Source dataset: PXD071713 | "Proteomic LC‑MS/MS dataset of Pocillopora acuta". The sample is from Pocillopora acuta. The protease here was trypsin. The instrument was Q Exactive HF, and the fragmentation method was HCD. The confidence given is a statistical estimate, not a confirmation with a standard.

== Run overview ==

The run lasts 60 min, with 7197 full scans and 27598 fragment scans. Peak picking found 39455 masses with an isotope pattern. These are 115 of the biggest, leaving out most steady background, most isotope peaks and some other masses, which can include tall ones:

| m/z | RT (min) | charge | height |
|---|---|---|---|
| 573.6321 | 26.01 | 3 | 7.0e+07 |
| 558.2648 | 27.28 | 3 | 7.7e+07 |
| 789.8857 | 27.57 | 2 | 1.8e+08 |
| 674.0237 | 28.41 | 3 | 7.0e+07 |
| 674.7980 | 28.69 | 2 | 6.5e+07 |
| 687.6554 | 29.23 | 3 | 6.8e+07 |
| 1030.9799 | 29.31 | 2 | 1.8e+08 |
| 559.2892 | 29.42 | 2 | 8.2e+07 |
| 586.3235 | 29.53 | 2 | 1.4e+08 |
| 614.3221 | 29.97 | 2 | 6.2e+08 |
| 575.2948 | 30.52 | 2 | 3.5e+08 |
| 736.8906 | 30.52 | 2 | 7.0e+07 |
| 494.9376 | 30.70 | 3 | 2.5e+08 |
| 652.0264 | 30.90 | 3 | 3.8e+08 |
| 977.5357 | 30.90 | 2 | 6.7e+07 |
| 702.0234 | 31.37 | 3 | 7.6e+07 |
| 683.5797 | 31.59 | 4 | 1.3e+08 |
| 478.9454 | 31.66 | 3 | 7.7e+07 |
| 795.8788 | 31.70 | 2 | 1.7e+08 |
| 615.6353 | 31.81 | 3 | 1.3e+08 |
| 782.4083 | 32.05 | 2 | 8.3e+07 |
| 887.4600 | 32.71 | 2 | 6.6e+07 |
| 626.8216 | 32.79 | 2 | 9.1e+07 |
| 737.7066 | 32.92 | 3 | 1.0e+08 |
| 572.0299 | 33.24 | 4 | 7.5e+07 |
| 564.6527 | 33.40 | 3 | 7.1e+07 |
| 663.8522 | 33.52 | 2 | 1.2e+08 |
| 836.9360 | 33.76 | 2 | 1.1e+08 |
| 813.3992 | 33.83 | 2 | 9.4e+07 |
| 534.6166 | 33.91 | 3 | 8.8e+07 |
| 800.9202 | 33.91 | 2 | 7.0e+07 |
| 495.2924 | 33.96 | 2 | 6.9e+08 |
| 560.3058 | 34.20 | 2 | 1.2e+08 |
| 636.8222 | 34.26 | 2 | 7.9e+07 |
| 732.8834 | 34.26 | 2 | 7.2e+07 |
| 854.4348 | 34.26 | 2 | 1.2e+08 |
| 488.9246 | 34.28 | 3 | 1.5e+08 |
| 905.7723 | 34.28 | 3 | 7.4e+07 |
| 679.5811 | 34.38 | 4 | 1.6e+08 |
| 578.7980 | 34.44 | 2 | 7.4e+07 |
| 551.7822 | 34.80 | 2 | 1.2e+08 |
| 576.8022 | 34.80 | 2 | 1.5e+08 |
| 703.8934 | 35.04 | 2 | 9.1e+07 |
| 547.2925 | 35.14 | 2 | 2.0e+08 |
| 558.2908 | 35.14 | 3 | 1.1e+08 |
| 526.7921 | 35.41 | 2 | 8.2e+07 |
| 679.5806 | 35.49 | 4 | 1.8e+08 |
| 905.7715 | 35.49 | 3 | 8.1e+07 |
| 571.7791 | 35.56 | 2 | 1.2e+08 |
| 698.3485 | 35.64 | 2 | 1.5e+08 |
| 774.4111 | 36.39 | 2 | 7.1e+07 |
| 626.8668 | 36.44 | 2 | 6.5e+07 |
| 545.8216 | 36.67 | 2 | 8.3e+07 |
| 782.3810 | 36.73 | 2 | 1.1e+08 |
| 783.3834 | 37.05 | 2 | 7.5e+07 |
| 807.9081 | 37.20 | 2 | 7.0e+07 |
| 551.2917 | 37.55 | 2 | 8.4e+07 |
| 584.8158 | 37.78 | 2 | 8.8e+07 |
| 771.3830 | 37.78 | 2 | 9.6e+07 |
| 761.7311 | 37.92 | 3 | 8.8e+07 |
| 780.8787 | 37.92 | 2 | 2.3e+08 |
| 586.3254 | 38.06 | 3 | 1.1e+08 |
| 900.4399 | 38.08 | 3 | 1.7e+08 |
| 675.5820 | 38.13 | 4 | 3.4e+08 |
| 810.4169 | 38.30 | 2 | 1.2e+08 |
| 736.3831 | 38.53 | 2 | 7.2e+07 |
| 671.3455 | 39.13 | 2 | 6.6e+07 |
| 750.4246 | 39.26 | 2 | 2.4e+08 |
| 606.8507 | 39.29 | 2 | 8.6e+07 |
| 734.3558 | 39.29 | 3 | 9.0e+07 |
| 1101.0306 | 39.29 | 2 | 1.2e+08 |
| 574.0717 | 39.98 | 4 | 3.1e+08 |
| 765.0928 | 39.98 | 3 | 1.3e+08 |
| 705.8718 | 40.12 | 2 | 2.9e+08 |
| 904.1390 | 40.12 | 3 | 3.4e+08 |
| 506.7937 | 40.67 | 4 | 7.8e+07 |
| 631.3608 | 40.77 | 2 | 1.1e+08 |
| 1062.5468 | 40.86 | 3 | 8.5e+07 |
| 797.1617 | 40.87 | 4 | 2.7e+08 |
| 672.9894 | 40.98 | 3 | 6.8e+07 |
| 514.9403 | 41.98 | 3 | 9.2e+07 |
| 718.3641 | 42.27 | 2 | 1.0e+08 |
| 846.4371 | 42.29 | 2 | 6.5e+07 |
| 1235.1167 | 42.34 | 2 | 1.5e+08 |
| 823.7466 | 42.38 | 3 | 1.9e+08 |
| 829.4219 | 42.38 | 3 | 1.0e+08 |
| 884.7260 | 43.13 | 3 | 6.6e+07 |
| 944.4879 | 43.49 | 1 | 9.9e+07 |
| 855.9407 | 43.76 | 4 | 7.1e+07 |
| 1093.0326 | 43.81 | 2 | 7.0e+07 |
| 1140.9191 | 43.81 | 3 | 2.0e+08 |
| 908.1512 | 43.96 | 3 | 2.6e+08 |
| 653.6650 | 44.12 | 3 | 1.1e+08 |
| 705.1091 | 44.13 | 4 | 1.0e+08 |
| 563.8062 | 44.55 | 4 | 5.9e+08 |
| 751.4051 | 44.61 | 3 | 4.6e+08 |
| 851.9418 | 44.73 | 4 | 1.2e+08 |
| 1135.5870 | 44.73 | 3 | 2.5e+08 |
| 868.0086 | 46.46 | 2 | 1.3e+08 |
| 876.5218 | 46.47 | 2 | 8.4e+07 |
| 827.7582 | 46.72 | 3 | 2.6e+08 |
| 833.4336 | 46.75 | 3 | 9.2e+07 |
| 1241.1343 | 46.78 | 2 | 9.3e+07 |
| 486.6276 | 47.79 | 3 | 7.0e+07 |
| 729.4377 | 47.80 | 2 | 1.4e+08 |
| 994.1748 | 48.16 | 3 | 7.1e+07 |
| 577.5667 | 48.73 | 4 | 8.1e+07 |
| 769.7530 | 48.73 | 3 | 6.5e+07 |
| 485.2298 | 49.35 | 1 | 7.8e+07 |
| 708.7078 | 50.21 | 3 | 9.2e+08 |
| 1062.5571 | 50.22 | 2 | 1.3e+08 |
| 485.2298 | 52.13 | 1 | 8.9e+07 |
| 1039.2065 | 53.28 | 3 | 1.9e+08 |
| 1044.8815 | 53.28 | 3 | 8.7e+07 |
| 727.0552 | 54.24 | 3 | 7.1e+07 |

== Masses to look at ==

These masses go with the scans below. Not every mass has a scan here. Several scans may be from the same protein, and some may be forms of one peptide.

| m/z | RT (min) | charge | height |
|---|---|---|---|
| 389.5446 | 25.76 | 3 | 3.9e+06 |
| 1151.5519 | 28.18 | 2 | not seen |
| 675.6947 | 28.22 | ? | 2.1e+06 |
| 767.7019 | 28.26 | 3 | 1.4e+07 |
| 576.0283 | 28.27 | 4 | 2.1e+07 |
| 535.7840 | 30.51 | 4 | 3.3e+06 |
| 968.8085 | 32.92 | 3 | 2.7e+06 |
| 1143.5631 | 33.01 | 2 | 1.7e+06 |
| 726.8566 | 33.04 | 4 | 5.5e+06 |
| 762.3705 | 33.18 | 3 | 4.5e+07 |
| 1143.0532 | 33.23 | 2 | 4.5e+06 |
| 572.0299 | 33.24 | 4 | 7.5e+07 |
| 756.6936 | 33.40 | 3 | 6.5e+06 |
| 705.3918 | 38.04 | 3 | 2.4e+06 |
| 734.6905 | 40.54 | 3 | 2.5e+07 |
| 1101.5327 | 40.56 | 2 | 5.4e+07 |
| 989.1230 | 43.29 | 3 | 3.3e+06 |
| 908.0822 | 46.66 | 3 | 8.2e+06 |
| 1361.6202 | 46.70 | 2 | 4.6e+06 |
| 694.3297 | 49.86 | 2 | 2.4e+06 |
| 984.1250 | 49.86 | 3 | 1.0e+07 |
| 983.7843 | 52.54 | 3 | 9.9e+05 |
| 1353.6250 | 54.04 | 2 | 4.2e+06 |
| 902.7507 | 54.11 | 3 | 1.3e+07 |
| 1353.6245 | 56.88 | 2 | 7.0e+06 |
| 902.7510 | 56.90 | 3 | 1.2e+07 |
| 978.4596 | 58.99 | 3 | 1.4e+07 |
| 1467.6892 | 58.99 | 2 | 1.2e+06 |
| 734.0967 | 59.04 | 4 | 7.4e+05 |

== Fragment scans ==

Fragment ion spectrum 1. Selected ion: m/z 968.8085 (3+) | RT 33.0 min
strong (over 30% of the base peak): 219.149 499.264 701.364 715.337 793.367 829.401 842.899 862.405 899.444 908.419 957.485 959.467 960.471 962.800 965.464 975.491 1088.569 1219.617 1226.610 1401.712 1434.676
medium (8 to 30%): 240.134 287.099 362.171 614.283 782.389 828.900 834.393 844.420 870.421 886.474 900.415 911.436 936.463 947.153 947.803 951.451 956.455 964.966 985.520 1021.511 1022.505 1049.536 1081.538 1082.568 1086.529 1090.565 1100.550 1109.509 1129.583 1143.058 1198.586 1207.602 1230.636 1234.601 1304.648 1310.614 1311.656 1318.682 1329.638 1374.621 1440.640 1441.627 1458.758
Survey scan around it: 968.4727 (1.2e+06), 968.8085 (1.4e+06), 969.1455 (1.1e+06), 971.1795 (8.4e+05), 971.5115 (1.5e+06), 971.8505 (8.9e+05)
Fragment matches: 499.264 is y5, 614.283 is y6, 715.337 is y7, 862.405 is y8, 975.491 is y9, 1088.569 is y10, 1219.617 is y11, 1318.682 is y12, 1143.058 is y21^2+, 362.171 is b3, 1374.621 is b12, 793.367 is b14^2+, 842.899 is b15^2+, 908.419 is b16^2+, 964.966 is b17^2+, 1021.511 is b18^2+, 1310.614 is b24^2+, 957.485 is y9-H2O, 1198.586 is y22-NH3^2+, 834.393 is b15-NH3^2+, 956.455 is b17-NH3^2+, 1086.529 is b19-NH3^2+, 219.149 is a2, 962.800 is prec-NH3^3+, 287.099 is int(NGD), 965.464 is b17^2+ isotope
Assignment: VFDEKNGDRPESPNVMIIFTDGGTHK with an M+1 precursor (90%)

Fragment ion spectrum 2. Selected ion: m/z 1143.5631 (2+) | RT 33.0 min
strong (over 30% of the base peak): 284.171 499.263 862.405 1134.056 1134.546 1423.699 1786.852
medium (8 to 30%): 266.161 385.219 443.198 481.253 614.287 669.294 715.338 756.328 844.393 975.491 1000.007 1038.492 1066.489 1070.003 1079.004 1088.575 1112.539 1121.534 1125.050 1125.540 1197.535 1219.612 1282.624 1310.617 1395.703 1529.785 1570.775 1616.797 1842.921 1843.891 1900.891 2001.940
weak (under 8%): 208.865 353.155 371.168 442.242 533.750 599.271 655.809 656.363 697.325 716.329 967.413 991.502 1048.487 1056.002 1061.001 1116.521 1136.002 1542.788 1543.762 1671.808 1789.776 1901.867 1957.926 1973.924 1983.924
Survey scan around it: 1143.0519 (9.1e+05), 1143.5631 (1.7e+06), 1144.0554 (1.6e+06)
Fragment matches: 284.171 is y2, 385.219 is y3, 442.242 is y4, 499.263 is y5, 614.287 is y6, 715.338 is y7, 862.405 is y8, 975.491 is y9, 1088.575 is y10, 1219.612 is y11, 1529.785 is y14, 1616.797 is y15, 1842.921 is y17, 1000.007 is y18^2+, 443.198 is b4, 669.294 is b6, 756.328 is b7, 967.413 is b9, 1066.489 is b10, 533.750 is b10^2+, 1197.535 is b11, 599.271 is b11^2+, 1310.617 is b12, 655.809 is b12^2+, 1423.699 is b13, 1570.775 is b14, 1671.808 is b15, 1786.852 is b16, 1843.891 is b17, 1900.891 is b18, 2001.940 is b19, 1070.003 is b20^2+, 266.161 is y2-H2O, 481.253 is y5-H2O, 697.325 is y7-H2O, 844.393 is y8-H2O, 991.502 is y18-NH3^2+, 1048.487 is b10-H2O, 1983.924 is b19-H2O, 1061.001 is b20-H2O^2+, 1038.492 is a10, 1282.624 is a12, 1395.703 is a13, 1134.056 is prec-H2O^2+, 1134.546 is prec-NH3^2+, 353.155 is int(GGTH)
Assignment: NGDRPESPNVMIIFTDGGTHK with an M+1 precursor (90%)

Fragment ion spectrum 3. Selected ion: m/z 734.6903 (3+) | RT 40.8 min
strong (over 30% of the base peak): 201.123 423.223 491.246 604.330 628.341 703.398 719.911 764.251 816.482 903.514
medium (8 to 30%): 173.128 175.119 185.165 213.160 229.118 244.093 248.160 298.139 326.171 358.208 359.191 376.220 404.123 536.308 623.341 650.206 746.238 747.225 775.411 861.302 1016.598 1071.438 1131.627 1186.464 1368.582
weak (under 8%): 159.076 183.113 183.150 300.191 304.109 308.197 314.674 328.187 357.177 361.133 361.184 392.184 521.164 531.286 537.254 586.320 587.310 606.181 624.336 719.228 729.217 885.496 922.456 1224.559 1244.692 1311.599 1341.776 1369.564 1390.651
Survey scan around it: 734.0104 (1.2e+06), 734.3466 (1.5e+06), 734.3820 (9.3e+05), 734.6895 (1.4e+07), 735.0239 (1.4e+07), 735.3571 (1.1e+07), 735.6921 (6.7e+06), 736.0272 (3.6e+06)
Fragment matches: 248.160 is y2, 376.220 is y3, 491.246 is y4, 604.330 is y5, 703.398 is y6, 816.482 is y7, 903.514 is y8, 1016.598 is y9, 1131.627 is y10, 719.911 is y13^2+, 159.076 is b2, 361.133 is b4, 521.164 is b5, 650.206 is b6, 764.251 is b7, 861.302 is b8, 1071.438 is b10, 1186.464 is b11, 358.208 is y3-H2O, 359.191 is y3-NH3, 586.320 is y5-H2O, 885.496 is y8-H2O, 746.238 is b7-H2O, 747.225 is b7-NH3, 1368.582 is b13-H2O, 1369.564 is b13-NH3, 173.128 is int(IS-CO), 183.113 is int(IS-H2O), 185.165 is int(IV-CO), 201.123 is int(IS), 213.160 is int(IV), 229.118 is int(LD), 244.093 is int(EN), 300.191 is int(SIV), 308.197 is int(PPL), 326.171 is int(PLD), 328.187 is int(VID), 357.177 is int(IDQ), 404.123 is int(C[Carbamidomethyl]EN), 423.223 is int(PPLD), 536.308 is int(PPLDI), 623.341 is int(PPLDIS)
Assignment: ASSDC[Carbamidomethyl]ENPPLDISIVIDQTK (99%)

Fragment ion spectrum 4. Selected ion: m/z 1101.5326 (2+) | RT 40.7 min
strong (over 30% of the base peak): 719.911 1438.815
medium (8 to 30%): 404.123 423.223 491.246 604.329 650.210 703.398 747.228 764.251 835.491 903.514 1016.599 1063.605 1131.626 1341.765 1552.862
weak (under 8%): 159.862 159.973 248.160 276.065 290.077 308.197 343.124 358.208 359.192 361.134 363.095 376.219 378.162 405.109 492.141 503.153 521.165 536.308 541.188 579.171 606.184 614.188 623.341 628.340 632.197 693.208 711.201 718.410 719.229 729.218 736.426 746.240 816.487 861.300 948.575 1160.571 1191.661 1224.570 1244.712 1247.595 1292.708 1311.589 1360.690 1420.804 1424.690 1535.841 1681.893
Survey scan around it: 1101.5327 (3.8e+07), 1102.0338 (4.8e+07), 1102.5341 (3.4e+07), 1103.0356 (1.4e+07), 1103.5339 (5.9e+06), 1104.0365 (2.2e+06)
Same neutral mass as scan 3, in a different charge state and at about the same time. Recurring here: that scan's y4, y5, y6, y7, y8, y9, y10 and y13^2+.
Fragment matches: 248.160 is y2, 376.219 is y3, 491.246 is y4, 604.329 is y5, 703.398 is y6, 816.487 is y7, 903.514 is y8, 1016.599 is y9, 1131.626 is y10, 1244.712 is y11, 1341.765 is y12, 1438.815 is y13, 719.911 is y13^2+, 1552.862 is y14, 1681.893 is y15, 361.134 is b4, 521.165 is b5, 650.210 is b6, 764.251 is b7, 861.300 is b8, 358.208 is y3-H2O, 359.192 is y3-NH3, 1420.804 is y13-H2O, 1535.841 is y14-NH3, 343.124 is b4-H2O, 503.153 is b5-H2O, 632.197 is b6-H2O, 746.240 is b7-H2O, 747.228 is b7-NH3, 276.065 is int(DC[Carbamidomethyl]), 308.197 is int(PPL), 363.095 is int(SDC[Carbamidomethyl]), 404.123 is int(C[Carbamidomethyl]EN), 405.109 is int(DC[Carbamidomethyl]E), 423.223 is int(PPLD), 492.141 is int(SDC[Carbamidomethyl]E), 536.308 is int(PPLDI), 623.341 is int(PPLDIS)
Assignment: ASSDC[Carbamidomethyl]ENPPLDISIVIDQTK (99%)

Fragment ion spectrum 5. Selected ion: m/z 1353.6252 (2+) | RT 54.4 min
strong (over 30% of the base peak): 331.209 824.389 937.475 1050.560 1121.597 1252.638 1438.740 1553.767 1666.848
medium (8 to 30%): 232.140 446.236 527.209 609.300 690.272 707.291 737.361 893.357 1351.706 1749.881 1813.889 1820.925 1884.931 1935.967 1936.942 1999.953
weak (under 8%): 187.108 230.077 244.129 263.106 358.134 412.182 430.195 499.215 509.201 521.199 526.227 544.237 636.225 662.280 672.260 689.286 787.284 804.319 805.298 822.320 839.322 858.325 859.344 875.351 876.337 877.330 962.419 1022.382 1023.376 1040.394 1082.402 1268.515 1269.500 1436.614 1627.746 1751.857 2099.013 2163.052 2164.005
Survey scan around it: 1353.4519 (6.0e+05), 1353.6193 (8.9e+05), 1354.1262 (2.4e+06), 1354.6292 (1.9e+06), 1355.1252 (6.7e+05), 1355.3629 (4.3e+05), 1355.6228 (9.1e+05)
Fragment matches: 232.140 is y2, 331.209 is y3, 446.236 is y4, 609.300 is y5, 737.361 is y6, 824.389 is y7, 937.475 is y8, 1050.560 is y9, 1121.597 is y10, 1252.638 is y11, 1351.706 is y12, 1438.740 is y13, 1553.767 is y14, 1666.848 is y15, 1813.889 is y16, 1884.931 is y17, 1999.953 is y18, 187.108 is b2, 244.129 is b3, 430.195 is b5, 544.237 is b6, 822.320 is b8, 893.357 is b9, 1040.394 is b10, 1268.515 is b12, 1749.881 is y16-CH4SO, 1820.925 is y17-CH4SO, 2099.013 is y19-CH4SO, 412.182 is b5-H2O, 526.227 is b6-H2O, 527.209 is b6-NH3, 689.286 is b7-H2O, 690.272 is b7-NH3, 804.319 is b8-H2O, 805.298 is b8-NH3, 875.351 is b9-H2O, 876.337 is b9-NH3, 1022.382 is b10-H2O, 1023.376 is b10-NH3, 1436.614 is b14-H2O, 230.077 is int(DN), 358.134 is int(GADN)
Assignment: SVGADNYDAM[Oxidation]LDSVMALISQYDVGR (99%)

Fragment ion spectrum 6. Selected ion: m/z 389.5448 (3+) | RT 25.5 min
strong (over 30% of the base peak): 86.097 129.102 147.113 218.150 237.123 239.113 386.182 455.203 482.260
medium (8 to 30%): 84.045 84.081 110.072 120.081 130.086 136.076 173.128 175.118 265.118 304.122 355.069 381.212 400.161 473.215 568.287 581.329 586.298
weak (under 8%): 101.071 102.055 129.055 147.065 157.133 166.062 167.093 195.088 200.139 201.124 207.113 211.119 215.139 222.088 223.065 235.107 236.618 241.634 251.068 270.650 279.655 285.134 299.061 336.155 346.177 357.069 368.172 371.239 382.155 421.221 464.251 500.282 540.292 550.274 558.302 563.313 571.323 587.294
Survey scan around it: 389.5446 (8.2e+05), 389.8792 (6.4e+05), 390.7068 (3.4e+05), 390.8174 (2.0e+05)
Fragment matches: 147.113 is y1, 218.150 is y2, 381.212 is y3, 482.260 is y4, 241.634 is y4^2+, 581.329 is y5, 239.113 is b2, 386.182 is b3, 473.215 is b4, 586.298 is b5, 129.102 is y1-H2O, 130.086 is y1-NH3, 200.139 is y2-H2O, 201.124 is y2-NH3, 464.251 is y4-H2O, 563.313 is y5-H2O, 368.172 is b3-H2O, 455.203 is b4-H2O, 568.287 is b5-H2O, 211.119 is a2, 558.302 is a5, 207.113 is int(FS-CO), 235.107 is int(FS), 237.123 is int(TY-CO), 265.118 is int(TY), 285.134 is int(HF), 336.155 is int(TYA), 84.081 is imm. K-NH3, 86.097 is imm. L/I, 110.072 is imm. H, 120.081 is imm. F, 136.076 is imm. Y
Assignment: THFSIVTYAK (99%)

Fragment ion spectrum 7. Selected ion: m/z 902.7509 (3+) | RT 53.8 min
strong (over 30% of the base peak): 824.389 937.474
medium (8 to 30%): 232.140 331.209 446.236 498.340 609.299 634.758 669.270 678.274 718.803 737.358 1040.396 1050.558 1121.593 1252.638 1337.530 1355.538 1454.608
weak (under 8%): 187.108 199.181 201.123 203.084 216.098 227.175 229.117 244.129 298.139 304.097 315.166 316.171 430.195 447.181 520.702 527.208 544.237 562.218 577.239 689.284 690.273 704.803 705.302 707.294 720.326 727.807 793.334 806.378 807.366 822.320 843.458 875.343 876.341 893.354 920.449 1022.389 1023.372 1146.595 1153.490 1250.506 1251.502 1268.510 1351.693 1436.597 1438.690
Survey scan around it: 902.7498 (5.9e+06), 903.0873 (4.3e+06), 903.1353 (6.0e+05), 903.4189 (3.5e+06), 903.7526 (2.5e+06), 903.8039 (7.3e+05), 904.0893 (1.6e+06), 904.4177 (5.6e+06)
Same neutral mass as scan 5, in a different charge state. Recurring here: that scan's y5, y6, y7, y8, y9, y10, y11 and y12.
Fragment matches: 232.140 is y2, 331.209 is y3, 446.236 is y4, 609.299 is y5, 737.358 is y6, 824.389 is y7, 937.474 is y8, 1050.558 is y9, 1121.593 is y10, 1252.638 is y11, 1351.693 is y12, 187.108 is b2, 244.129 is b3, 315.166 is b4, 430.195 is b5, 544.237 is b6, 707.294 is b7, 822.320 is b8, 1040.396 is b10, 1153.490 is b11, 1268.510 is b12, 1355.538 is b13, 1454.608 is b14, 720.326 is y6-NH3, 806.378 is y7-H2O, 807.366 is y7-NH3, 920.449 is y8-NH3, 527.208 is b6-NH3, 689.284 is b7-H2O, 690.273 is b7-NH3, 876.341 is b9-NH3, 1022.389 is b10-H2O, 1023.372 is b10-NH3, 1250.506 is b12-H2O, 1337.530 is b13-H2O, 1436.597 is b14-H2O, 199.181 is int(LI-CO), 201.123 is int(IS), 203.084 is int(MA), 216.098 is int(SQ), 227.175 is int(LI), 229.117 is int(LD), 316.171 is int(MAL), 1251.502 is b12-H2O isotope
Assignment: SVGADNYDAM[Oxidation]LDSVMALISQYDVGR (99%)

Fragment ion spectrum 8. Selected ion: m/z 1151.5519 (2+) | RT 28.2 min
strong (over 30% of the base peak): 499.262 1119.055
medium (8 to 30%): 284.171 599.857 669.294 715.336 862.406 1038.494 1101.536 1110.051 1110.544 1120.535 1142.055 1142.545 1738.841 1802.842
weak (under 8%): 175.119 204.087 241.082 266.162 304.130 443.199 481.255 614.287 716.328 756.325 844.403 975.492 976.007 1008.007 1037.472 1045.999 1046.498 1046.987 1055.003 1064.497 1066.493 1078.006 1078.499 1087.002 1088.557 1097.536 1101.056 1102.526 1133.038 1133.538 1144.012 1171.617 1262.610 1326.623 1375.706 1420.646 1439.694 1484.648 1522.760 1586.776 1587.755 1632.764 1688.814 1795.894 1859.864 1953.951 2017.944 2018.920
Fragment matches: 284.171 is y2, 499.262 is y5, 614.287 is y6, 715.336 is y7, 862.406 is y8, 975.492 is y9, 1008.007 is y18^2+, 443.199 is b4, 669.294 is b6, 756.325 is b7, 1066.493 is b10, 1326.623 is b12, 1439.694 is b13, 1586.776 is b14, 844.403 is b15^2+, 1802.842 is b16, 1859.864 is b17, 2017.944 is b19, 1078.006 is b20^2+, 266.162 is y2-H2O, 481.255 is y5-H2O, 1171.617 is y11-CH4SO, 976.007 is y18-CH4SO^2+, 1262.610 is b12-CH4SO, 1375.706 is b13-CH4SO, 1522.760 is b14-CH4SO, 1738.841 is b16-CH4SO, 1038.494 is a10, 1119.055 is prec-CH4SO^2+, 1142.055 is prec-H2O^2+, 1142.545 is prec-NH3^2+, 1078.499 is b20^2+ isotope
Assignment: NGDRPESPNVM[Oxidation]IIFTDGGTHK with an M+1 precursor (99%)

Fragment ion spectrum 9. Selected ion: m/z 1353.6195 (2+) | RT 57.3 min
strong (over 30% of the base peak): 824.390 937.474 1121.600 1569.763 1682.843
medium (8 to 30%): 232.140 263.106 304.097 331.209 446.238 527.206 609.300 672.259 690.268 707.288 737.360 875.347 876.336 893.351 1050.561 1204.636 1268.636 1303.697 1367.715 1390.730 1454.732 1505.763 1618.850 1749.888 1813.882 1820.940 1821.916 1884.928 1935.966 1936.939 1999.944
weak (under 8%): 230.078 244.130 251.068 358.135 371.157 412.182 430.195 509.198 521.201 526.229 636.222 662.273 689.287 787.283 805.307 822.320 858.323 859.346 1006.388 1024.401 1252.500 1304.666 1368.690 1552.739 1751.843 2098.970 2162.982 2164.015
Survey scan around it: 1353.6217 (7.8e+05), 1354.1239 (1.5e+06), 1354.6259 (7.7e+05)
Same neutral mass as scan 7, in a different charge state, but 3 min later. A modification may sit on another residue here, which would move the fragments between the two sites. Recurring here: scan 7's y3, y4, y5, y6, y7, y8, y9 and y10.
Fragment matches: 232.140 is y2, 331.209 is y3, 446.238 is y4, 609.300 is y5, 737.360 is y6, 824.390 is y7, 937.474 is y8, 1050.561 is y9, 1121.600 is y10, 1268.636 is y11, 1367.715 is y12, 1454.732 is y13, 1569.763 is y14, 1682.843 is y15, 1813.882 is y16, 1884.928 is y17, 1999.944 is y18, 2162.982 is y19, 244.130 is b3, 430.195 is b5, 707.288 is b7, 822.320 is b8, 893.351 is b9, 1024.401 is b10, 1252.500 is b12, 1204.636 is y11-CH4SO, 1303.697 is y12-CH4SO, 1390.730 is y13-CH4SO, 1505.763 is y14-CH4SO, 1552.739 is y14-NH3, 1618.850 is y15-CH4SO, 1749.888 is y16-CH4SO, 412.182 is b5-H2O, 526.229 is b6-H2O, 527.206 is b6-NH3, 689.287 is b7-H2O, 690.268 is b7-NH3, 805.307 is b8-NH3, 875.347 is b9-H2O, 876.336 is b9-NH3, 1006.388 is b10-H2O, 230.078 is int(DN), 358.135 is int(GADN)
Assignment: SVGADNYDAMLDSVM[Oxidation]ALISQYDVGR (99%)

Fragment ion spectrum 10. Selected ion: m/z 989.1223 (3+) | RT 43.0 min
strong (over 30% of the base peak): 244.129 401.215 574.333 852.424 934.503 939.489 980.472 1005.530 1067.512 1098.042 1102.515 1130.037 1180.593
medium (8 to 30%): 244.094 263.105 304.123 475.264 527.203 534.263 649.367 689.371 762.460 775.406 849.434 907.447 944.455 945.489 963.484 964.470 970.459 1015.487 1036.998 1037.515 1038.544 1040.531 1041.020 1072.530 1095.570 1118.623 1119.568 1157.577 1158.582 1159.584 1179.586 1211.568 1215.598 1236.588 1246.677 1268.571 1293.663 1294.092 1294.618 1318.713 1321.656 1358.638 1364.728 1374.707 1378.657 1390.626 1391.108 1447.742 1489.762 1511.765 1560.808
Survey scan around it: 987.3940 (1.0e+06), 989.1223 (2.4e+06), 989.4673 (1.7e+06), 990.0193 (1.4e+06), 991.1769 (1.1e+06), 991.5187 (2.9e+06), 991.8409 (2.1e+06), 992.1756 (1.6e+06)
Fragment matches: 475.264 is y4, 574.333 is y5, 689.371 is y6, 852.424 is y7, 980.472 is y8, 1067.512 is y9, 534.263 is y9^2+, 1180.593 is y10, 1293.663 is y11, 1364.728 is y12, 1511.765 is y13, 849.434 is y15^2+, 963.484 is y17^2+, 1036.998 is y18^2+, 1072.530 is y19^2+, 1130.037 is y20^2+, 1211.568 is y21^2+, 1268.571 is y22^2+, 244.129 is b3, 401.215 is y3-NH3, 1040.531 is y19-CH4SO^2+, 1098.042 is y20-CH4SO^2+, 1236.588 is y22-CH4SO^2+, 527.203 is b6-NH3, 244.094 is int(GAD)
Assignment: SVGADNYDAM[Oxidation]LDSVM[Oxidation]ALISQYDVGRDK (99%)

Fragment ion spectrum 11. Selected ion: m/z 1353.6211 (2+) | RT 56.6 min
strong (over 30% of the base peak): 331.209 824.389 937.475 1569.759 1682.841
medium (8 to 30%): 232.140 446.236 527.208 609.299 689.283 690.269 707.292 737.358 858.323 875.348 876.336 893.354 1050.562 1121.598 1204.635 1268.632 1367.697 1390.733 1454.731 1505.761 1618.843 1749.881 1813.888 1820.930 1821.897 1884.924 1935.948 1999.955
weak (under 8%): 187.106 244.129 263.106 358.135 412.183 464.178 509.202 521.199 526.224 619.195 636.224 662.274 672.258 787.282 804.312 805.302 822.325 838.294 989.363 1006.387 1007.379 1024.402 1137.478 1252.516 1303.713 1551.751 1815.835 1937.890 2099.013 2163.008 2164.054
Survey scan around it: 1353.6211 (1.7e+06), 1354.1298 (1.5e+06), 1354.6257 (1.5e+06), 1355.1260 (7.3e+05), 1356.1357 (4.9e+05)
The same precursor as scan 9. Recurring here: that scan's y12, y13, y14, y15, y16, y17, y18 and y19.
Fragment matches: 232.140 is y2, 331.209 is y3, 446.236 is y4, 609.299 is y5, 737.358 is y6, 824.389 is y7, 937.475 is y8, 1050.562 is y9, 1121.598 is y10, 1268.632 is y11, 1367.697 is y12, 1454.731 is y13, 1569.759 is y14, 1682.841 is y15, 1813.888 is y16, 1884.924 is y17, 1999.955 is y18, 2163.008 is y19, 187.106 is b2, 244.129 is b3, 707.292 is b7, 822.325 is b8, 1024.402 is b10, 1137.478 is b11, 1252.516 is b12, 1204.635 is y11-CH4SO, 1390.733 is y13-CH4SO, 1505.761 is y14-CH4SO, 1551.751 is y14-H2O, 1618.843 is y15-CH4SO, 1749.881 is y16-CH4SO, 1820.930 is y17-CH4SO, 1935.948 is y18-CH4SO, 2099.013 is y19-CH4SO, 412.183 is b5-H2O, 526.224 is b6-H2O, 527.208 is b6-NH3, 689.283 is b7-H2O, 690.269 is b7-NH3, 804.312 is b8-H2O, 805.302 is b8-NH3, 875.348 is b9-H2O, 876.336 is b9-NH3, 1006.387 is b10-H2O, 1007.379 is b10-NH3, 358.135 is int(GADN), 464.178 is int(ADNY)
Assignment: SVGADNYDAMLDSVM[Oxidation]ALISQYDVGR (99%)

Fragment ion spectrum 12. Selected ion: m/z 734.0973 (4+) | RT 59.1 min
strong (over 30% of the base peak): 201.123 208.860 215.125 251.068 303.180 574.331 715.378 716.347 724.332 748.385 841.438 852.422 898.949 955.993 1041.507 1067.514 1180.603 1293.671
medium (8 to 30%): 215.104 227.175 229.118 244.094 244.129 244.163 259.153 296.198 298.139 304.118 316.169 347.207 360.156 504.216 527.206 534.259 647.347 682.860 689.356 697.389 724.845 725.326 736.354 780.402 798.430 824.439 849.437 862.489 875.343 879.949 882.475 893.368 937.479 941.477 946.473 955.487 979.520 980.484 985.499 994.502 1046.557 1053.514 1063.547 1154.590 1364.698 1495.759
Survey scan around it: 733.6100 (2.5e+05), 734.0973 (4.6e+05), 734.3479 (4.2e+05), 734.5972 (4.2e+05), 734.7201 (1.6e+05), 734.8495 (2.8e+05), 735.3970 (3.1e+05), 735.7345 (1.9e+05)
Relative to scan 10, this peptide measures about 31.98 Da lighter. The peaks in common include scan 10's y6, y7, y8, y9, y9^2+, y10, y11 and y12.
Fragment matches: 574.331 is y5, 689.356 is y6, 852.422 is y7, 980.484 is y8, 1067.514 is y9, 534.259 is y9^2+, 1180.603 is y10, 1293.671 is y11, 647.347 is y11^2+, 1364.698 is y12, 682.860 is y12^2+, 1495.759 is y13, 748.385 is y13^2+, 841.438 is y15^2+, 898.949 is y16^2+, 955.487 is y17^2+, 244.129 is b3, 893.368 is b9, 946.473 is y17-H2O^2+, 527.206 is b6-NH3, 875.343 is b9-H2O, 201.123 is int(IS), 215.104 is int(DV), 227.175 is int(LI), 229.118 is int(LD), 244.094 is int(GAD), 316.169 is int(AML), 955.993 is y17^2+ isotope
Assignment: SVGADNYDAMLDSVMALISQYDVGRDK (99%)

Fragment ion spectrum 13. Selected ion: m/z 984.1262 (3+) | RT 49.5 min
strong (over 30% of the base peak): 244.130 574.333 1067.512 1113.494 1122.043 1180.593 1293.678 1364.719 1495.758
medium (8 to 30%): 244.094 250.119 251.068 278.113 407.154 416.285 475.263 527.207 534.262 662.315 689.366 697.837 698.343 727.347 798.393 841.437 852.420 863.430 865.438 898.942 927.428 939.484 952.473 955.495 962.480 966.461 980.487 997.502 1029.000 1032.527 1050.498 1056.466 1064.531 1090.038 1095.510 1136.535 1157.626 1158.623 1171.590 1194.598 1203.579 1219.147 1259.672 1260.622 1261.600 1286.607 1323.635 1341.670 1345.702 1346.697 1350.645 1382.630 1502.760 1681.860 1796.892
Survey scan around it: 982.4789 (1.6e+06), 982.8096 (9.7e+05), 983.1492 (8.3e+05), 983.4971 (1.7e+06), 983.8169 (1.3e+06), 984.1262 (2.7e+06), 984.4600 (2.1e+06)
Fragment matches: 475.263 is y4, 574.333 is y5, 689.366 is y6, 852.420 is y7, 980.487 is y8, 1067.512 is y9, 534.262 is y9^2+, 1180.593 is y10, 1293.678 is y11, 1364.719 is y12, 1495.758 is y13, 1681.860 is y15, 841.437 is y15^2+, 1796.892 is y16, 898.942 is y16^2+, 955.495 is y17^2+, 1029.000 is y18^2+, 1064.531 is y19^2+, 1122.043 is y20^2+, 1203.579 is y21^2+, 244.130 is b3, 962.480 is y8-H2O, 1050.498 is y9-NH3, 1346.697 is y12-H2O, 1032.527 is y19-CH4SO^2+, 1090.038 is y20-CH4SO^2+, 527.207 is b6-NH3, 244.094 is int(GAD), 250.119 is int(NY-CO), 278.113 is int(NY), 407.154 is int(QYD)
Assignment: SVGADNYDAM[Oxidation]LDSVMALISQYDVGRDK with an M+1 precursor (75%) / SVGADN[Deamidated]YDAM[Oxidation]LDSVMALISQYDVGRDK (25%)
The extra dalton could be deamidation or an isotope peak.

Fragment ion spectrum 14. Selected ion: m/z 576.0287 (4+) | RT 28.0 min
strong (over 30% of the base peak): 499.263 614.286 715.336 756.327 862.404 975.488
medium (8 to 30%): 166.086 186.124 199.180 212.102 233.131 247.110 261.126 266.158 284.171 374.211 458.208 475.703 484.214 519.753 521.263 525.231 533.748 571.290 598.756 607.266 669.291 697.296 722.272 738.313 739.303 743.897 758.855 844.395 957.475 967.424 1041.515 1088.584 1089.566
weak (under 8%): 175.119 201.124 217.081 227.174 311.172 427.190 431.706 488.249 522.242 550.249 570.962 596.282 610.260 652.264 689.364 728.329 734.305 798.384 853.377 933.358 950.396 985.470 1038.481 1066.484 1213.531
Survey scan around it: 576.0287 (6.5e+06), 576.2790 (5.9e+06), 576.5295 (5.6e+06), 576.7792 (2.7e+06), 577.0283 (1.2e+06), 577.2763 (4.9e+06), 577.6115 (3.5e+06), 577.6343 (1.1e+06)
Fragment matches: 284.171 is y2, 499.263 is y5, 614.286 is y6, 715.336 is y7, 862.404 is y8, 431.706 is y8^2+, 975.488 is y9, 488.249 is y9^2+, 1088.584 is y10, 669.291 is b6, 756.327 is b7, 853.377 is b8, 427.190 is b8^2+, 967.424 is b9, 484.214 is b9^2+, 1066.484 is b10, 533.748 is b10^2+, 1213.531 is b11, 607.266 is b11^2+, 596.282 is y6-H2O, 957.475 is y9-H2O, 522.242 is b5-H2O, 652.264 is b6-NH3, 738.313 is b7-H2O, 739.303 is b7-NH3, 950.396 is b9-NH3, 475.703 is b9-NH3^2+, 525.231 is b10-NH3^2+, 598.756 is b11-NH3^2+, 728.329 is a7, 199.180 is int(II-CO), 212.102 is int(PN), 217.081 is int(ES), 227.174 is int(II), 233.131 is int(M[Oxidation]I-CO), 247.110 is int(VM[Oxidation]), 261.126 is int(M[Oxidation]I), 311.172 is int(PNV), 374.211 is int(M[Oxidation]II), 458.208 is int(PNVM[Oxidation]), 571.290 is int(PNVM[Oxidation]I)
Assignment: NGDRPESPNVM[Oxidation]IIFTDGGTHK (99%)

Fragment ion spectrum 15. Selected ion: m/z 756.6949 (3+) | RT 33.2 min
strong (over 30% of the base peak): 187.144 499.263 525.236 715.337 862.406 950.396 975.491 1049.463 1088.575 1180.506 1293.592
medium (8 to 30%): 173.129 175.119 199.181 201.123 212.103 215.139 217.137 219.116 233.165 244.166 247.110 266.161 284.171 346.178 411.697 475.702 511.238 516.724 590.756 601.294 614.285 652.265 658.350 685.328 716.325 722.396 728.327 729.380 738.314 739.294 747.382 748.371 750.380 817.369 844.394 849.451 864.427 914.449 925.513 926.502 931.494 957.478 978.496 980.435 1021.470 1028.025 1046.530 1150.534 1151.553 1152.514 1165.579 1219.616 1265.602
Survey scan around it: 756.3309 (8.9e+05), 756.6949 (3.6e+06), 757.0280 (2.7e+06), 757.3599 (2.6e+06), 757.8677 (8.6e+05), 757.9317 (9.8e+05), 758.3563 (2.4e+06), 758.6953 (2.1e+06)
Against scan 14, the neutral mass is about 33.02 Da lighter. Shared peaks include scan 14's y2, y5, y6, y7, y8, y9 and y10. Shifted by that mass, divided by the ion's charge: that scan's b11 to 1180.506, b11^2+ to 590.756.
Fragment matches: 284.171 is y2, 499.263 is y5, 614.285 is y6, 715.337 is y7, 862.406 is y8, 975.491 is y9, 1088.575 is y10, 1219.616 is y11, 652.265 is b6, 950.396 is b9, 475.702 is b9^2+, 1049.463 is b10, 525.236 is b10^2+, 1180.506 is b11, 590.756 is b11^2+, 1293.592 is b12, 266.161 is y2-H2O, 844.394 is y8-H2O, 957.478 is y9-H2O, 864.427 is y16-H2O^2+, 516.724 is b10-NH3^2+, 1021.470 is a10, 1152.514 is a11, 1265.602 is a12, 212.103 is int(PN)
Assignment: N[Ammonia-loss]GDRPESPNVMIIFTDGGTHK (50%) / NGDRPESPN[Ammonia-loss]VMIIFTDGGTHK (15%)
The doubt is over which residue is modified.

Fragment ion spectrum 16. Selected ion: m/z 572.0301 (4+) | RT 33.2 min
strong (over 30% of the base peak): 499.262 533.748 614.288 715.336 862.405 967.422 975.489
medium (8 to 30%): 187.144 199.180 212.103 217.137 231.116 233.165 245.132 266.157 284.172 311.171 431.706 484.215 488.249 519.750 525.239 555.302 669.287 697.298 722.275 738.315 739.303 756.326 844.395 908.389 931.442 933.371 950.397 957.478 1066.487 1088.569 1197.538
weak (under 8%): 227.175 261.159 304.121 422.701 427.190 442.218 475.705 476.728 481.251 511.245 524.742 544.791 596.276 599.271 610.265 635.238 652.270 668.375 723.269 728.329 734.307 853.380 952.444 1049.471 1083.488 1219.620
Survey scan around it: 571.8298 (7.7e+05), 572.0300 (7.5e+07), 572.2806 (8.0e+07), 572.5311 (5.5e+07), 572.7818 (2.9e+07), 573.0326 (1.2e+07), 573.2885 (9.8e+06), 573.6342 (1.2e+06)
Against scan 14, this peptide measures about 15.99 Da lighter. Recurring here: scan 14's y5, y6, y7, y8, y8^2+, y9, y9^2+ and y10. Moved by the same mass, divided by the ion's charge: that scan's b11 to 1197.538, b11^2+ to 599.271.
Fragment matches: 284.172 is y2, 499.262 is y5, 614.288 is y6, 715.336 is y7, 862.405 is y8, 431.706 is y8^2+, 975.489 is y9, 488.249 is y9^2+, 1088.569 is y10, 544.791 is y10^2+, 1219.620 is y11, 756.326 is b7, 853.380 is b8, 427.190 is b8^2+, 967.422 is b9, 484.215 is b9^2+, 1066.487 is b10, 533.748 is b10^2+, 1197.538 is b11, 599.271 is b11^2+, 481.251 is y5-H2O, 596.276 is y6-H2O, 844.395 is y8-H2O, 422.701 is y8-H2O^2+, 957.478 is y9-H2O, 652.270 is b6-NH3, 738.315 is b7-H2O, 739.303 is b7-NH3, 950.397 is b9-NH3, 475.705 is b9-NH3^2+, 1049.471 is b10-NH3, 524.742 is b10-H2O^2+, 525.239 is b10-NH3^2+, 728.329 is a7, 199.180 is int(II-CO), 212.103 is int(PN), 217.137 is int(MI-CO), 227.175 is int(II), 231.116 is int(VM), 233.165 is int(IF-CO), 245.132 is int(MI), 261.159 is int(IF), 311.171 is int(PNV), 668.375 is int(PNVMII)
Assignment: NGDRPESPNVMIIFTDGGTHK (99%)

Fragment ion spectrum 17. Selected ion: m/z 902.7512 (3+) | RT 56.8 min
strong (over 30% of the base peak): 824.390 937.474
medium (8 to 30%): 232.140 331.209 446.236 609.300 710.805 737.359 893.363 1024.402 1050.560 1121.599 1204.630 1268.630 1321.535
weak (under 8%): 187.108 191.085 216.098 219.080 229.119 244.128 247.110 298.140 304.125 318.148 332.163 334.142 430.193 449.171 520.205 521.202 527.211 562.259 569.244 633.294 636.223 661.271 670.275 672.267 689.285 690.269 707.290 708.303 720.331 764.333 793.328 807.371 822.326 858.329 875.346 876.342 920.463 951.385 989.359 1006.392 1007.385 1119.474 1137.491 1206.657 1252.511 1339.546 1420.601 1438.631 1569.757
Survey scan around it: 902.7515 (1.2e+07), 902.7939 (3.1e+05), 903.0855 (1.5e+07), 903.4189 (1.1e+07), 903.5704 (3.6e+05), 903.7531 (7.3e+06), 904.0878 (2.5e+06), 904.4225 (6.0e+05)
Same precursor as scan 7, but 3 min later. A modification may sit on another residue here, which would move the fragments between the two sites. Shared peaks include scan 7's y3, y4, y5, y6, y7, y8, y9 and y10.
Fragment matches: 232.140 is y2, 331.209 is y3, 446.236 is y4, 609.300 is y5, 737.359 is y6, 824.390 is y7, 937.474 is y8, 1050.560 is y9, 1121.599 is y10, 1268.630 is y11, 1569.757 is y14, 187.108 is b2, 244.128 is b3, 430.193 is b5, 822.326 is b8, 893.363 is b9, 1024.402 is b10, 1137.491 is b11, 1252.511 is b12, 1339.546 is b13, 720.331 is y6-NH3, 1204.630 is y11-CH4SO, 527.211 is b6-NH3, 689.285 is b7-H2O, 690.269 is b7-NH3, 875.346 is b9-H2O, 876.342 is b9-NH3, 1006.392 is b10-H2O, 1007.385 is b10-NH3, 1119.474 is b11-H2O, 1321.535 is b13-H2O, 1420.601 is b14-H2O, 191.085 is int(M[Oxidation]A-CO), 216.098 is int(SQ), 219.080 is int(M[Oxidation]A), 229.119 is int(LD), 247.110 is int(VM[Oxidation]), 318.148 is int(VM[Oxidation]A), 332.163 is int(M[Oxidation]AL), 334.142 is int(SVM[Oxidation]), 449.171 is int(DSVM[Oxidation])
Assignment: SVGADNYDAMLDSVM[Oxidation]ALISQYDVGR (99%)

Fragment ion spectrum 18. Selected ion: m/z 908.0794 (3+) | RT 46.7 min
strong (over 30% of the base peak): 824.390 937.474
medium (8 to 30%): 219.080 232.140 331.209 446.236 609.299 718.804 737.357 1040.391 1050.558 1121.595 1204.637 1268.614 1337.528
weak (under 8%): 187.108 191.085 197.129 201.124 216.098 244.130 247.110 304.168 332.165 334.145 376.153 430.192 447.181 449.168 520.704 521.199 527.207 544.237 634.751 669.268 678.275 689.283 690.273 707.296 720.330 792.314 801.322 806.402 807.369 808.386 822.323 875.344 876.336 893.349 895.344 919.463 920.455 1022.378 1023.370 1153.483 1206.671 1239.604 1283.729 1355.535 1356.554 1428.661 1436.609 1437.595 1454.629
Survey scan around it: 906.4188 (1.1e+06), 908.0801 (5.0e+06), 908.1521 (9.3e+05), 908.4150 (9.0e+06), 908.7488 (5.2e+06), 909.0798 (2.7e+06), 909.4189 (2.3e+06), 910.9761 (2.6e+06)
Compared with scan 5, the neutral mass is about 15.98 Da heavier. Shared peaks include scan 5's y3, y4, y5, y6, y7, y8, y9 and y10.
Fragment matches: 232.140 is y2, 331.209 is y3, 446.236 is y4, 609.299 is y5, 737.357 is y6, 824.390 is y7, 937.474 is y8, 1050.558 is y9, 1121.595 is y10, 187.108 is b2, 244.130 is b3, 430.192 is b5, 544.237 is b6, 707.296 is b7, 822.323 is b8, 1040.391 is b10, 1153.483 is b11, 1355.535 is b13, 720.330 is y6-NH3, 807.369 is y7-NH3, 919.463 is y8-H2O, 920.455 is y8-NH3, 1204.637 is y11-CH4SO, 527.207 is b6-NH3, 689.283 is b7-H2O, 690.273 is b7-NH3, 876.336 is b9-NH3, 1023.370 is b10-NH3, 1337.528 is b13-H2O, 1436.609 is b14-H2O, 1437.595 is b14-NH3, 191.085 is int(AM[Oxidation]-CO), 201.124 is int(IS), 216.098 is int(SQ), 219.080 is int(AM[Oxidation]), 247.110 is int(VM[Oxidation]), 332.165 is int(AM[Oxidation]L), 334.145 is int(SVM[Oxidation]), 376.153 is int(M[Oxidation]LD), 449.168 is int(DSVM[Oxidation])
Assignment: SVGADNYDAM[Oxidation]LDSVM[Oxidation]ALISQYDVGR (99%)

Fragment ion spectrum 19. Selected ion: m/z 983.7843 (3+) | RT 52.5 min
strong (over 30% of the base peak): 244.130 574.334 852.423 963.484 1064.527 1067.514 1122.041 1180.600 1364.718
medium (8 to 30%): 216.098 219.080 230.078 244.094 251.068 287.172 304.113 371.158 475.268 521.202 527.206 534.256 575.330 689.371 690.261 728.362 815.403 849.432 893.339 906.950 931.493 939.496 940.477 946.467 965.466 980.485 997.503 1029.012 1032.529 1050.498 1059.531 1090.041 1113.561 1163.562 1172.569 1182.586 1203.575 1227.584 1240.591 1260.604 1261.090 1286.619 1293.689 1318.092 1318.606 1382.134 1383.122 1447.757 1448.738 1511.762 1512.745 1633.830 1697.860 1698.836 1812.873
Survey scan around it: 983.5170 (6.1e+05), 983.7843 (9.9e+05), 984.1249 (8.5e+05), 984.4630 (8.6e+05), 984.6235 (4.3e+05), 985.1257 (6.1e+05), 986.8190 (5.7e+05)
Compared with scan 10, the neutral mass is about 16.01 Da lighter. The peaks in common include scan 10's y9, y9^2+, y10, y11, y12, y13, y15^2+ and y17^2+. Moved by the same mass, divided by the ion's charge: that scan's y18^2+ to 1029.012, y19^2+ to 1064.527, y20^2+ to 1122.041, y21^2+ to 1203.575.
Fragment matches: 475.268 is y4, 574.334 is y5, 689.371 is y6, 852.423 is y7, 980.485 is y8, 1067.514 is y9, 534.256 is y9^2+, 1180.600 is y10, 1293.689 is y11, 1364.718 is y12, 1511.762 is y13, 1697.860 is y15, 849.432 is y15^2+, 1812.873 is y16, 906.950 is y16^2+, 963.484 is y17^2+, 1029.012 is y18^2+, 1064.527 is y19^2+, 1122.041 is y20^2+, 1203.575 is y21^2+, 1260.604 is y22^2+, 1318.092 is y23^2+, 1382.134 is y25^2+, 244.130 is b3, 1050.498 is y9-NH3, 1163.562 is y10-NH3, 1447.757 is y13-CH4SO, 931.493 is y17-CH4SO^2+, 1032.529 is y19-CH4SO^2+, 1090.041 is y20-CH4SO^2+, 527.206 is b6-NH3, 216.098 is int(SQ), 219.080 is int(M[Oxidation]A), 230.078 is int(DN), 244.094 is int(GAD)
Assignment: SVGADNYDAMLDSVM[Oxidation]ALISQYDVGRDK (90%)

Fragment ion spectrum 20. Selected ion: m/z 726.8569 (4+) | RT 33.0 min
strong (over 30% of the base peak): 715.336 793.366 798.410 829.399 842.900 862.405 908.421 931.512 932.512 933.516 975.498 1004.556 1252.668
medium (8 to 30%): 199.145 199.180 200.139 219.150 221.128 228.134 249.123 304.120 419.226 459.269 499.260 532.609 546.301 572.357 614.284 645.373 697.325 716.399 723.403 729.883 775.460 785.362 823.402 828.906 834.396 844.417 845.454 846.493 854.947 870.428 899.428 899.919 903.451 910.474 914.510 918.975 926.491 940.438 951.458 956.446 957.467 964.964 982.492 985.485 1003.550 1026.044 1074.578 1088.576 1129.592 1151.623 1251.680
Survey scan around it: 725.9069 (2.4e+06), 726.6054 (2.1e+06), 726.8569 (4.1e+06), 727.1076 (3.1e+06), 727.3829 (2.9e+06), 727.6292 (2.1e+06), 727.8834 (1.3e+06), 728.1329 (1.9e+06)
Fragment matches: 499.260 is y5, 614.284 is y6, 715.336 is y7, 862.405 is y8, 975.498 is y9, 1088.576 is y10, 793.366 is b14^2+, 842.900 is b15^2+, 908.421 is b16^2+, 964.964 is b17^2+, 697.325 is y7-H2O, 956.446 is b17-NH3^2+, 219.150 is a2
Assignment: VFDEKNGDRPESPNVMIIFTDGGTHK with an M+1 precursor (90%)

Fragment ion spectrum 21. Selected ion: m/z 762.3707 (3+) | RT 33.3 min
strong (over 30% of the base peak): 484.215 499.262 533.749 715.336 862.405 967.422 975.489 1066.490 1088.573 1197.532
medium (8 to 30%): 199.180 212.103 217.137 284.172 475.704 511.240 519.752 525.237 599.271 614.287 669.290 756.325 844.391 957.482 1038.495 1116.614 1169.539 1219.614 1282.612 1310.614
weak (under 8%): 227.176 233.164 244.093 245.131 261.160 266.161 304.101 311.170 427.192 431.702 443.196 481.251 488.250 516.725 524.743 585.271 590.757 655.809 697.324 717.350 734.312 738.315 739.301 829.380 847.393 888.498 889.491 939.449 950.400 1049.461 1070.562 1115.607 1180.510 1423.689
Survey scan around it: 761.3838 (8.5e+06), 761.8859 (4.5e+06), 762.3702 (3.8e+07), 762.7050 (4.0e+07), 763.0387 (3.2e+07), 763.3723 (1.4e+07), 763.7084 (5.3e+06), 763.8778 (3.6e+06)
The same neutral mass as scan 16, at another charge and at about the same time. Recurring here: that scan's y6, y7, y8, y8^2+, y9, y9^2+, y10 and y11.
Fragment matches: 284.172 is y2, 499.262 is y5, 614.287 is y6, 715.336 is y7, 862.405 is y8, 431.702 is y8^2+, 975.489 is y9, 488.250 is y9^2+, 1088.573 is y10, 1219.614 is y11, 443.196 is b4, 669.290 is b6, 756.325 is b7, 427.192 is b8^2+, 967.422 is b9, 484.215 is b9^2+, 1066.490 is b10, 533.749 is b10^2+, 1197.532 is b11, 599.271 is b11^2+, 1310.614 is b12, 655.809 is b12^2+, 1423.689 is b13, 266.161 is y2-H2O, 481.251 is y5-H2O, 697.324 is y7-H2O, 844.391 is y8-H2O, 957.482 is y9-H2O, 1070.562 is y10-H2O, 738.315 is b7-H2O, 739.301 is b7-NH3, 950.400 is b9-NH3, 475.704 is b9-NH3^2+, 1049.461 is b10-NH3, 524.743 is b10-H2O^2+, 525.237 is b10-NH3^2+, 1180.510 is b11-NH3, 590.757 is b11-NH3^2+, 1038.495 is a10, 1169.539 is a11, 1282.612 is a12, 199.180 is int(II-CO), 212.103 is int(PN), 217.137 is int(MI-CO), 227.176 is int(II), 233.164 is int(IF-CO), 245.131 is int(MI), 261.160 is int(IF), 311.170 is int(PNV)
Assignment: NGDRPESPNVMIIFTDGGTHK (99%)

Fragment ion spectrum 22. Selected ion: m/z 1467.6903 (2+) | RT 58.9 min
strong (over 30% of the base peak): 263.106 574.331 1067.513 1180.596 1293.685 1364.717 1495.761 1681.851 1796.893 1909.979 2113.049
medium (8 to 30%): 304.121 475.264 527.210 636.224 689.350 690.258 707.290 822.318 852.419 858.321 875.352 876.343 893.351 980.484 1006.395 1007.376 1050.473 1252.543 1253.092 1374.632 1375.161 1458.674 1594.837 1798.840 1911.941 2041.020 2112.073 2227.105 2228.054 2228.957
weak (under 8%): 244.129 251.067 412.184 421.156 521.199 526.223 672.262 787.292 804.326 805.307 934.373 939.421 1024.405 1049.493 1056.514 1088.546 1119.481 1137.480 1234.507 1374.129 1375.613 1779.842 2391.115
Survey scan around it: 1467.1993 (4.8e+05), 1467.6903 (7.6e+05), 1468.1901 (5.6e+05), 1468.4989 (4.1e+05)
Fragment matches: 475.264 is y4, 574.331 is y5, 689.350 is y6, 852.419 is y7, 980.484 is y8, 1067.513 is y9, 1180.596 is y10, 1293.685 is y11, 1364.717 is y12, 1495.761 is y13, 1594.837 is y14, 1681.851 is y15, 1796.893 is y16, 1909.979 is y17, 2041.020 is y18, 2112.073 is y19, 1056.514 is y19^2+, 2227.105 is y20, 1374.129 is y25^2+, 244.129 is b3, 707.290 is b7, 822.318 is b8, 893.351 is b9, 1024.405 is b10, 1137.480 is b11, 1049.493 is y9-H2O, 1050.473 is y9-NH3, 1779.842 is y16-NH3, 412.184 is b5-H2O, 526.223 is b6-H2O, 527.210 is b6-NH3, 804.326 is b8-H2O, 805.307 is b8-NH3, 875.352 is b9-H2O, 876.343 is b9-NH3, 1006.395 is b10-H2O, 1007.376 is b10-NH3, 1119.481 is b11-H2O, 1234.507 is b12-H2O, 1458.674 is prec-NH3^2+, 1374.632 is y25^2+ isotope
Assignment: SVGADNYDAMLDSVMALISQYDVGRDK with an M+1 precursor (99%)

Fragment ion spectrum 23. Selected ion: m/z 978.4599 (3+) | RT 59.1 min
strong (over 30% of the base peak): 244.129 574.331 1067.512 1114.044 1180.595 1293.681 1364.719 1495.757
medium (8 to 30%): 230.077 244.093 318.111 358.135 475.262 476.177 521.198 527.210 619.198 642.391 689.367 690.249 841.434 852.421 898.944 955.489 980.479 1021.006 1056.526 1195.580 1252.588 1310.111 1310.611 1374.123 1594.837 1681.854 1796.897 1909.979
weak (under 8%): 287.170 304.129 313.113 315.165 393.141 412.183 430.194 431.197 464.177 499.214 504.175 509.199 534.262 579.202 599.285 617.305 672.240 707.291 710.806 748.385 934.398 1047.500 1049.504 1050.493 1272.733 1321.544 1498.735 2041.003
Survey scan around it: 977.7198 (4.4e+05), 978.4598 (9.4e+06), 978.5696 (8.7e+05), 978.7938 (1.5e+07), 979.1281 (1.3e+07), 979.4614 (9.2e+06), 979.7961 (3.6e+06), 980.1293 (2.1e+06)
The same neutral mass as scan 12, in a different charge state and at about the same time. The peaks in common include that scan's y10, y11, y12, y13, y13^2+, y15^2+, y16^2+ and y17^2+.
Fragment matches: 475.262 is y4, 574.331 is y5, 689.367 is y6, 852.421 is y7, 980.479 is y8, 1067.512 is y9, 534.262 is y9^2+, 1180.595 is y10, 1293.681 is y11, 1364.719 is y12, 1495.757 is y13, 748.385 is y13^2+, 1594.837 is y14, 1681.854 is y15, 841.434 is y15^2+, 1796.897 is y16, 898.944 is y16^2+, 1909.979 is y17, 955.489 is y17^2+, 2041.003 is y18, 1021.006 is y18^2+, 1056.526 is y19^2+, 1114.044 is y20^2+, 1195.580 is y21^2+, 1252.588 is y22^2+, 1310.111 is y23^2+, 1374.123 is y25^2+, 244.129 is b3, 315.165 is b4, 430.194 is b5, 707.291 is b7, 1049.504 is y9-H2O, 1050.493 is y9-NH3, 412.183 is b5-H2O, 527.210 is b6-NH3, 1321.544 is b13-H2O, 287.170 is a4, 230.077 is int(DN), 244.093 is int(GAD), 318.111 is int(DAM), 358.135 is int(GADN), 393.141 is int(DNY), 431.197 is int(DAML), 464.177 is int(ADNY), 1310.611 is y23^2+ isotope
Assignment: SVGADNYDAMLDSVMALISQYDVGRDK (99%)

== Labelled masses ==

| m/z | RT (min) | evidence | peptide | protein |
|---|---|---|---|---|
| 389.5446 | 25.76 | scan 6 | THFSIVTYAK | VWFA domain-containing protein (A0AAU9WQ06) |
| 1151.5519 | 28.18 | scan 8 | NGDRPESPNVM[Oxidation]IIFTDGGTHK with an M+1 precursor | VWFA domain-containing protein (A0AAU9WQ06) |
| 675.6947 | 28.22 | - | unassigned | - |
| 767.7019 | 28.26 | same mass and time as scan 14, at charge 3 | NGDRPESPNVM[Oxidation]IIFTDGGTHK | VWFA domain-containing protein (A0AAU9WQ06) |
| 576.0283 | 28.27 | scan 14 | NGDRPESPNVM[Oxidation]IIFTDGGTHK | VWFA domain-containing protein (A0AAU9WQ06) |
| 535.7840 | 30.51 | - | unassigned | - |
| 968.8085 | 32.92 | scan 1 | VFDEKNGDRPESPNVMIIFTDGGTHK with an M+1 precursor | VWFA domain-containing protein (A0AAU9WQ06) |
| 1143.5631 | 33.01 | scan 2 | NGDRPESPNVMIIFTDGGTHK with an M+1 precursor | VWFA domain-containing protein (A0AAU9WQ06) |
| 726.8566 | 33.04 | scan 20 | VFDEKNGDRPESPNVMIIFTDGGTHK with an M+1 precursor | VWFA domain-containing protein (A0AAU9WQ06) |
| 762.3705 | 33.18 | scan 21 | NGDRPESPNVMIIFTDGGTHK | VWFA domain-containing protein (A0AAU9WQ06) |
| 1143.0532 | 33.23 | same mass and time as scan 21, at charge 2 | NGDRPESPNVMIIFTDGGTHK | VWFA domain-containing protein (A0AAU9WQ06) |
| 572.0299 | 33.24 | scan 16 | NGDRPESPNVMIIFTDGGTHK | VWFA domain-containing protein (A0AAU9WQ06) |
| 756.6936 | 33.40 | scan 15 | N[Ammonia-loss]GDRPESPNVMIIFTDGGTHK (uncertain) | VWFA domain-containing protein (A0AAU9WQ06), if the peptide is right |
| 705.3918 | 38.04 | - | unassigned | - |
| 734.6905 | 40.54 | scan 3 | ASSDC[Carbamidomethyl]ENPPLDISIVIDQTK | VWFA domain-containing protein (A0AAU9WQ06) |
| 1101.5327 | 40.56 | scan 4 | ASSDC[Carbamidomethyl]ENPPLDISIVIDQTK | VWFA domain-containing protein (A0AAU9WQ06) |
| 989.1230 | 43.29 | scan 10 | SVGADNYDAM[Oxidation]LDSVM[Oxidation]ALISQYDVGRDK | VWFA domain-containing protein (A0AAU9WQ06) |
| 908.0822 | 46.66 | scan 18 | SVGADNYDAM[Oxidation]LDSVM[Oxidation]ALISQYDVGR | VWFA domain-containing protein (A0AAU9WQ06) |
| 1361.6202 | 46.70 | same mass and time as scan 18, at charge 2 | SVGADNYDAM[Oxidation]LDSVM[Oxidation]ALISQYDVGR | VWFA domain-containing protein (A0AAU9WQ06) |
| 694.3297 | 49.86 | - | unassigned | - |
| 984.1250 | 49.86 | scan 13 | SVGADNYDAM[Oxidation]LDSVMALISQYDVGRDK with an M+1 precursor (uncertain) | VWFA domain-containing protein (A0AAU9WQ06) |
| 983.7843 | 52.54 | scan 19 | SVGADNYDAMLDSVM[Oxidation]ALISQYDVGRDK | VWFA domain-containing protein (A0AAU9WQ06) |
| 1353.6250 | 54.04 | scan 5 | SVGADNYDAM[Oxidation]LDSVMALISQYDVGR | VWFA domain-containing protein (A0AAU9WQ06) |
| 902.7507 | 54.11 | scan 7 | SVGADNYDAM[Oxidation]LDSVMALISQYDVGR | VWFA domain-containing protein (A0AAU9WQ06) |
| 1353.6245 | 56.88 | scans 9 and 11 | SVGADNYDAMLDSVM[Oxidation]ALISQYDVGR | VWFA domain-containing protein (A0AAU9WQ06) |
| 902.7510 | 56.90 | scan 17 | SVGADNYDAMLDSVM[Oxidation]ALISQYDVGR | VWFA domain-containing protein (A0AAU9WQ06) |
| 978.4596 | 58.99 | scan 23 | SVGADNYDAMLDSVMALISQYDVGRDK | VWFA domain-containing protein (A0AAU9WQ06) |
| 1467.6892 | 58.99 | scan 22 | SVGADNYDAMLDSVMALISQYDVGRDK with an M+1 precursor | VWFA domain-containing protein (A0AAU9WQ06) |
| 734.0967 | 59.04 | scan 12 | SVGADNYDAMLDSVMALISQYDVGRDK | VWFA domain-containing protein (A0AAU9WQ06) |

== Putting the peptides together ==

- Scans 1, 2, 3, 4, 5, 6, 7, 8, 9, 10, 11, 12, 13, 14, 16, 17, 18, 19, 20, 21, 22 and 23: 6 peptides of VWFA domain-containing protein (PMEA_00009234, A0AAU9WQ06, Pocillopora meandrina). These scans cover residues 12-68 and 117-142 of its 1151 residues. Scan 15 may belong here too.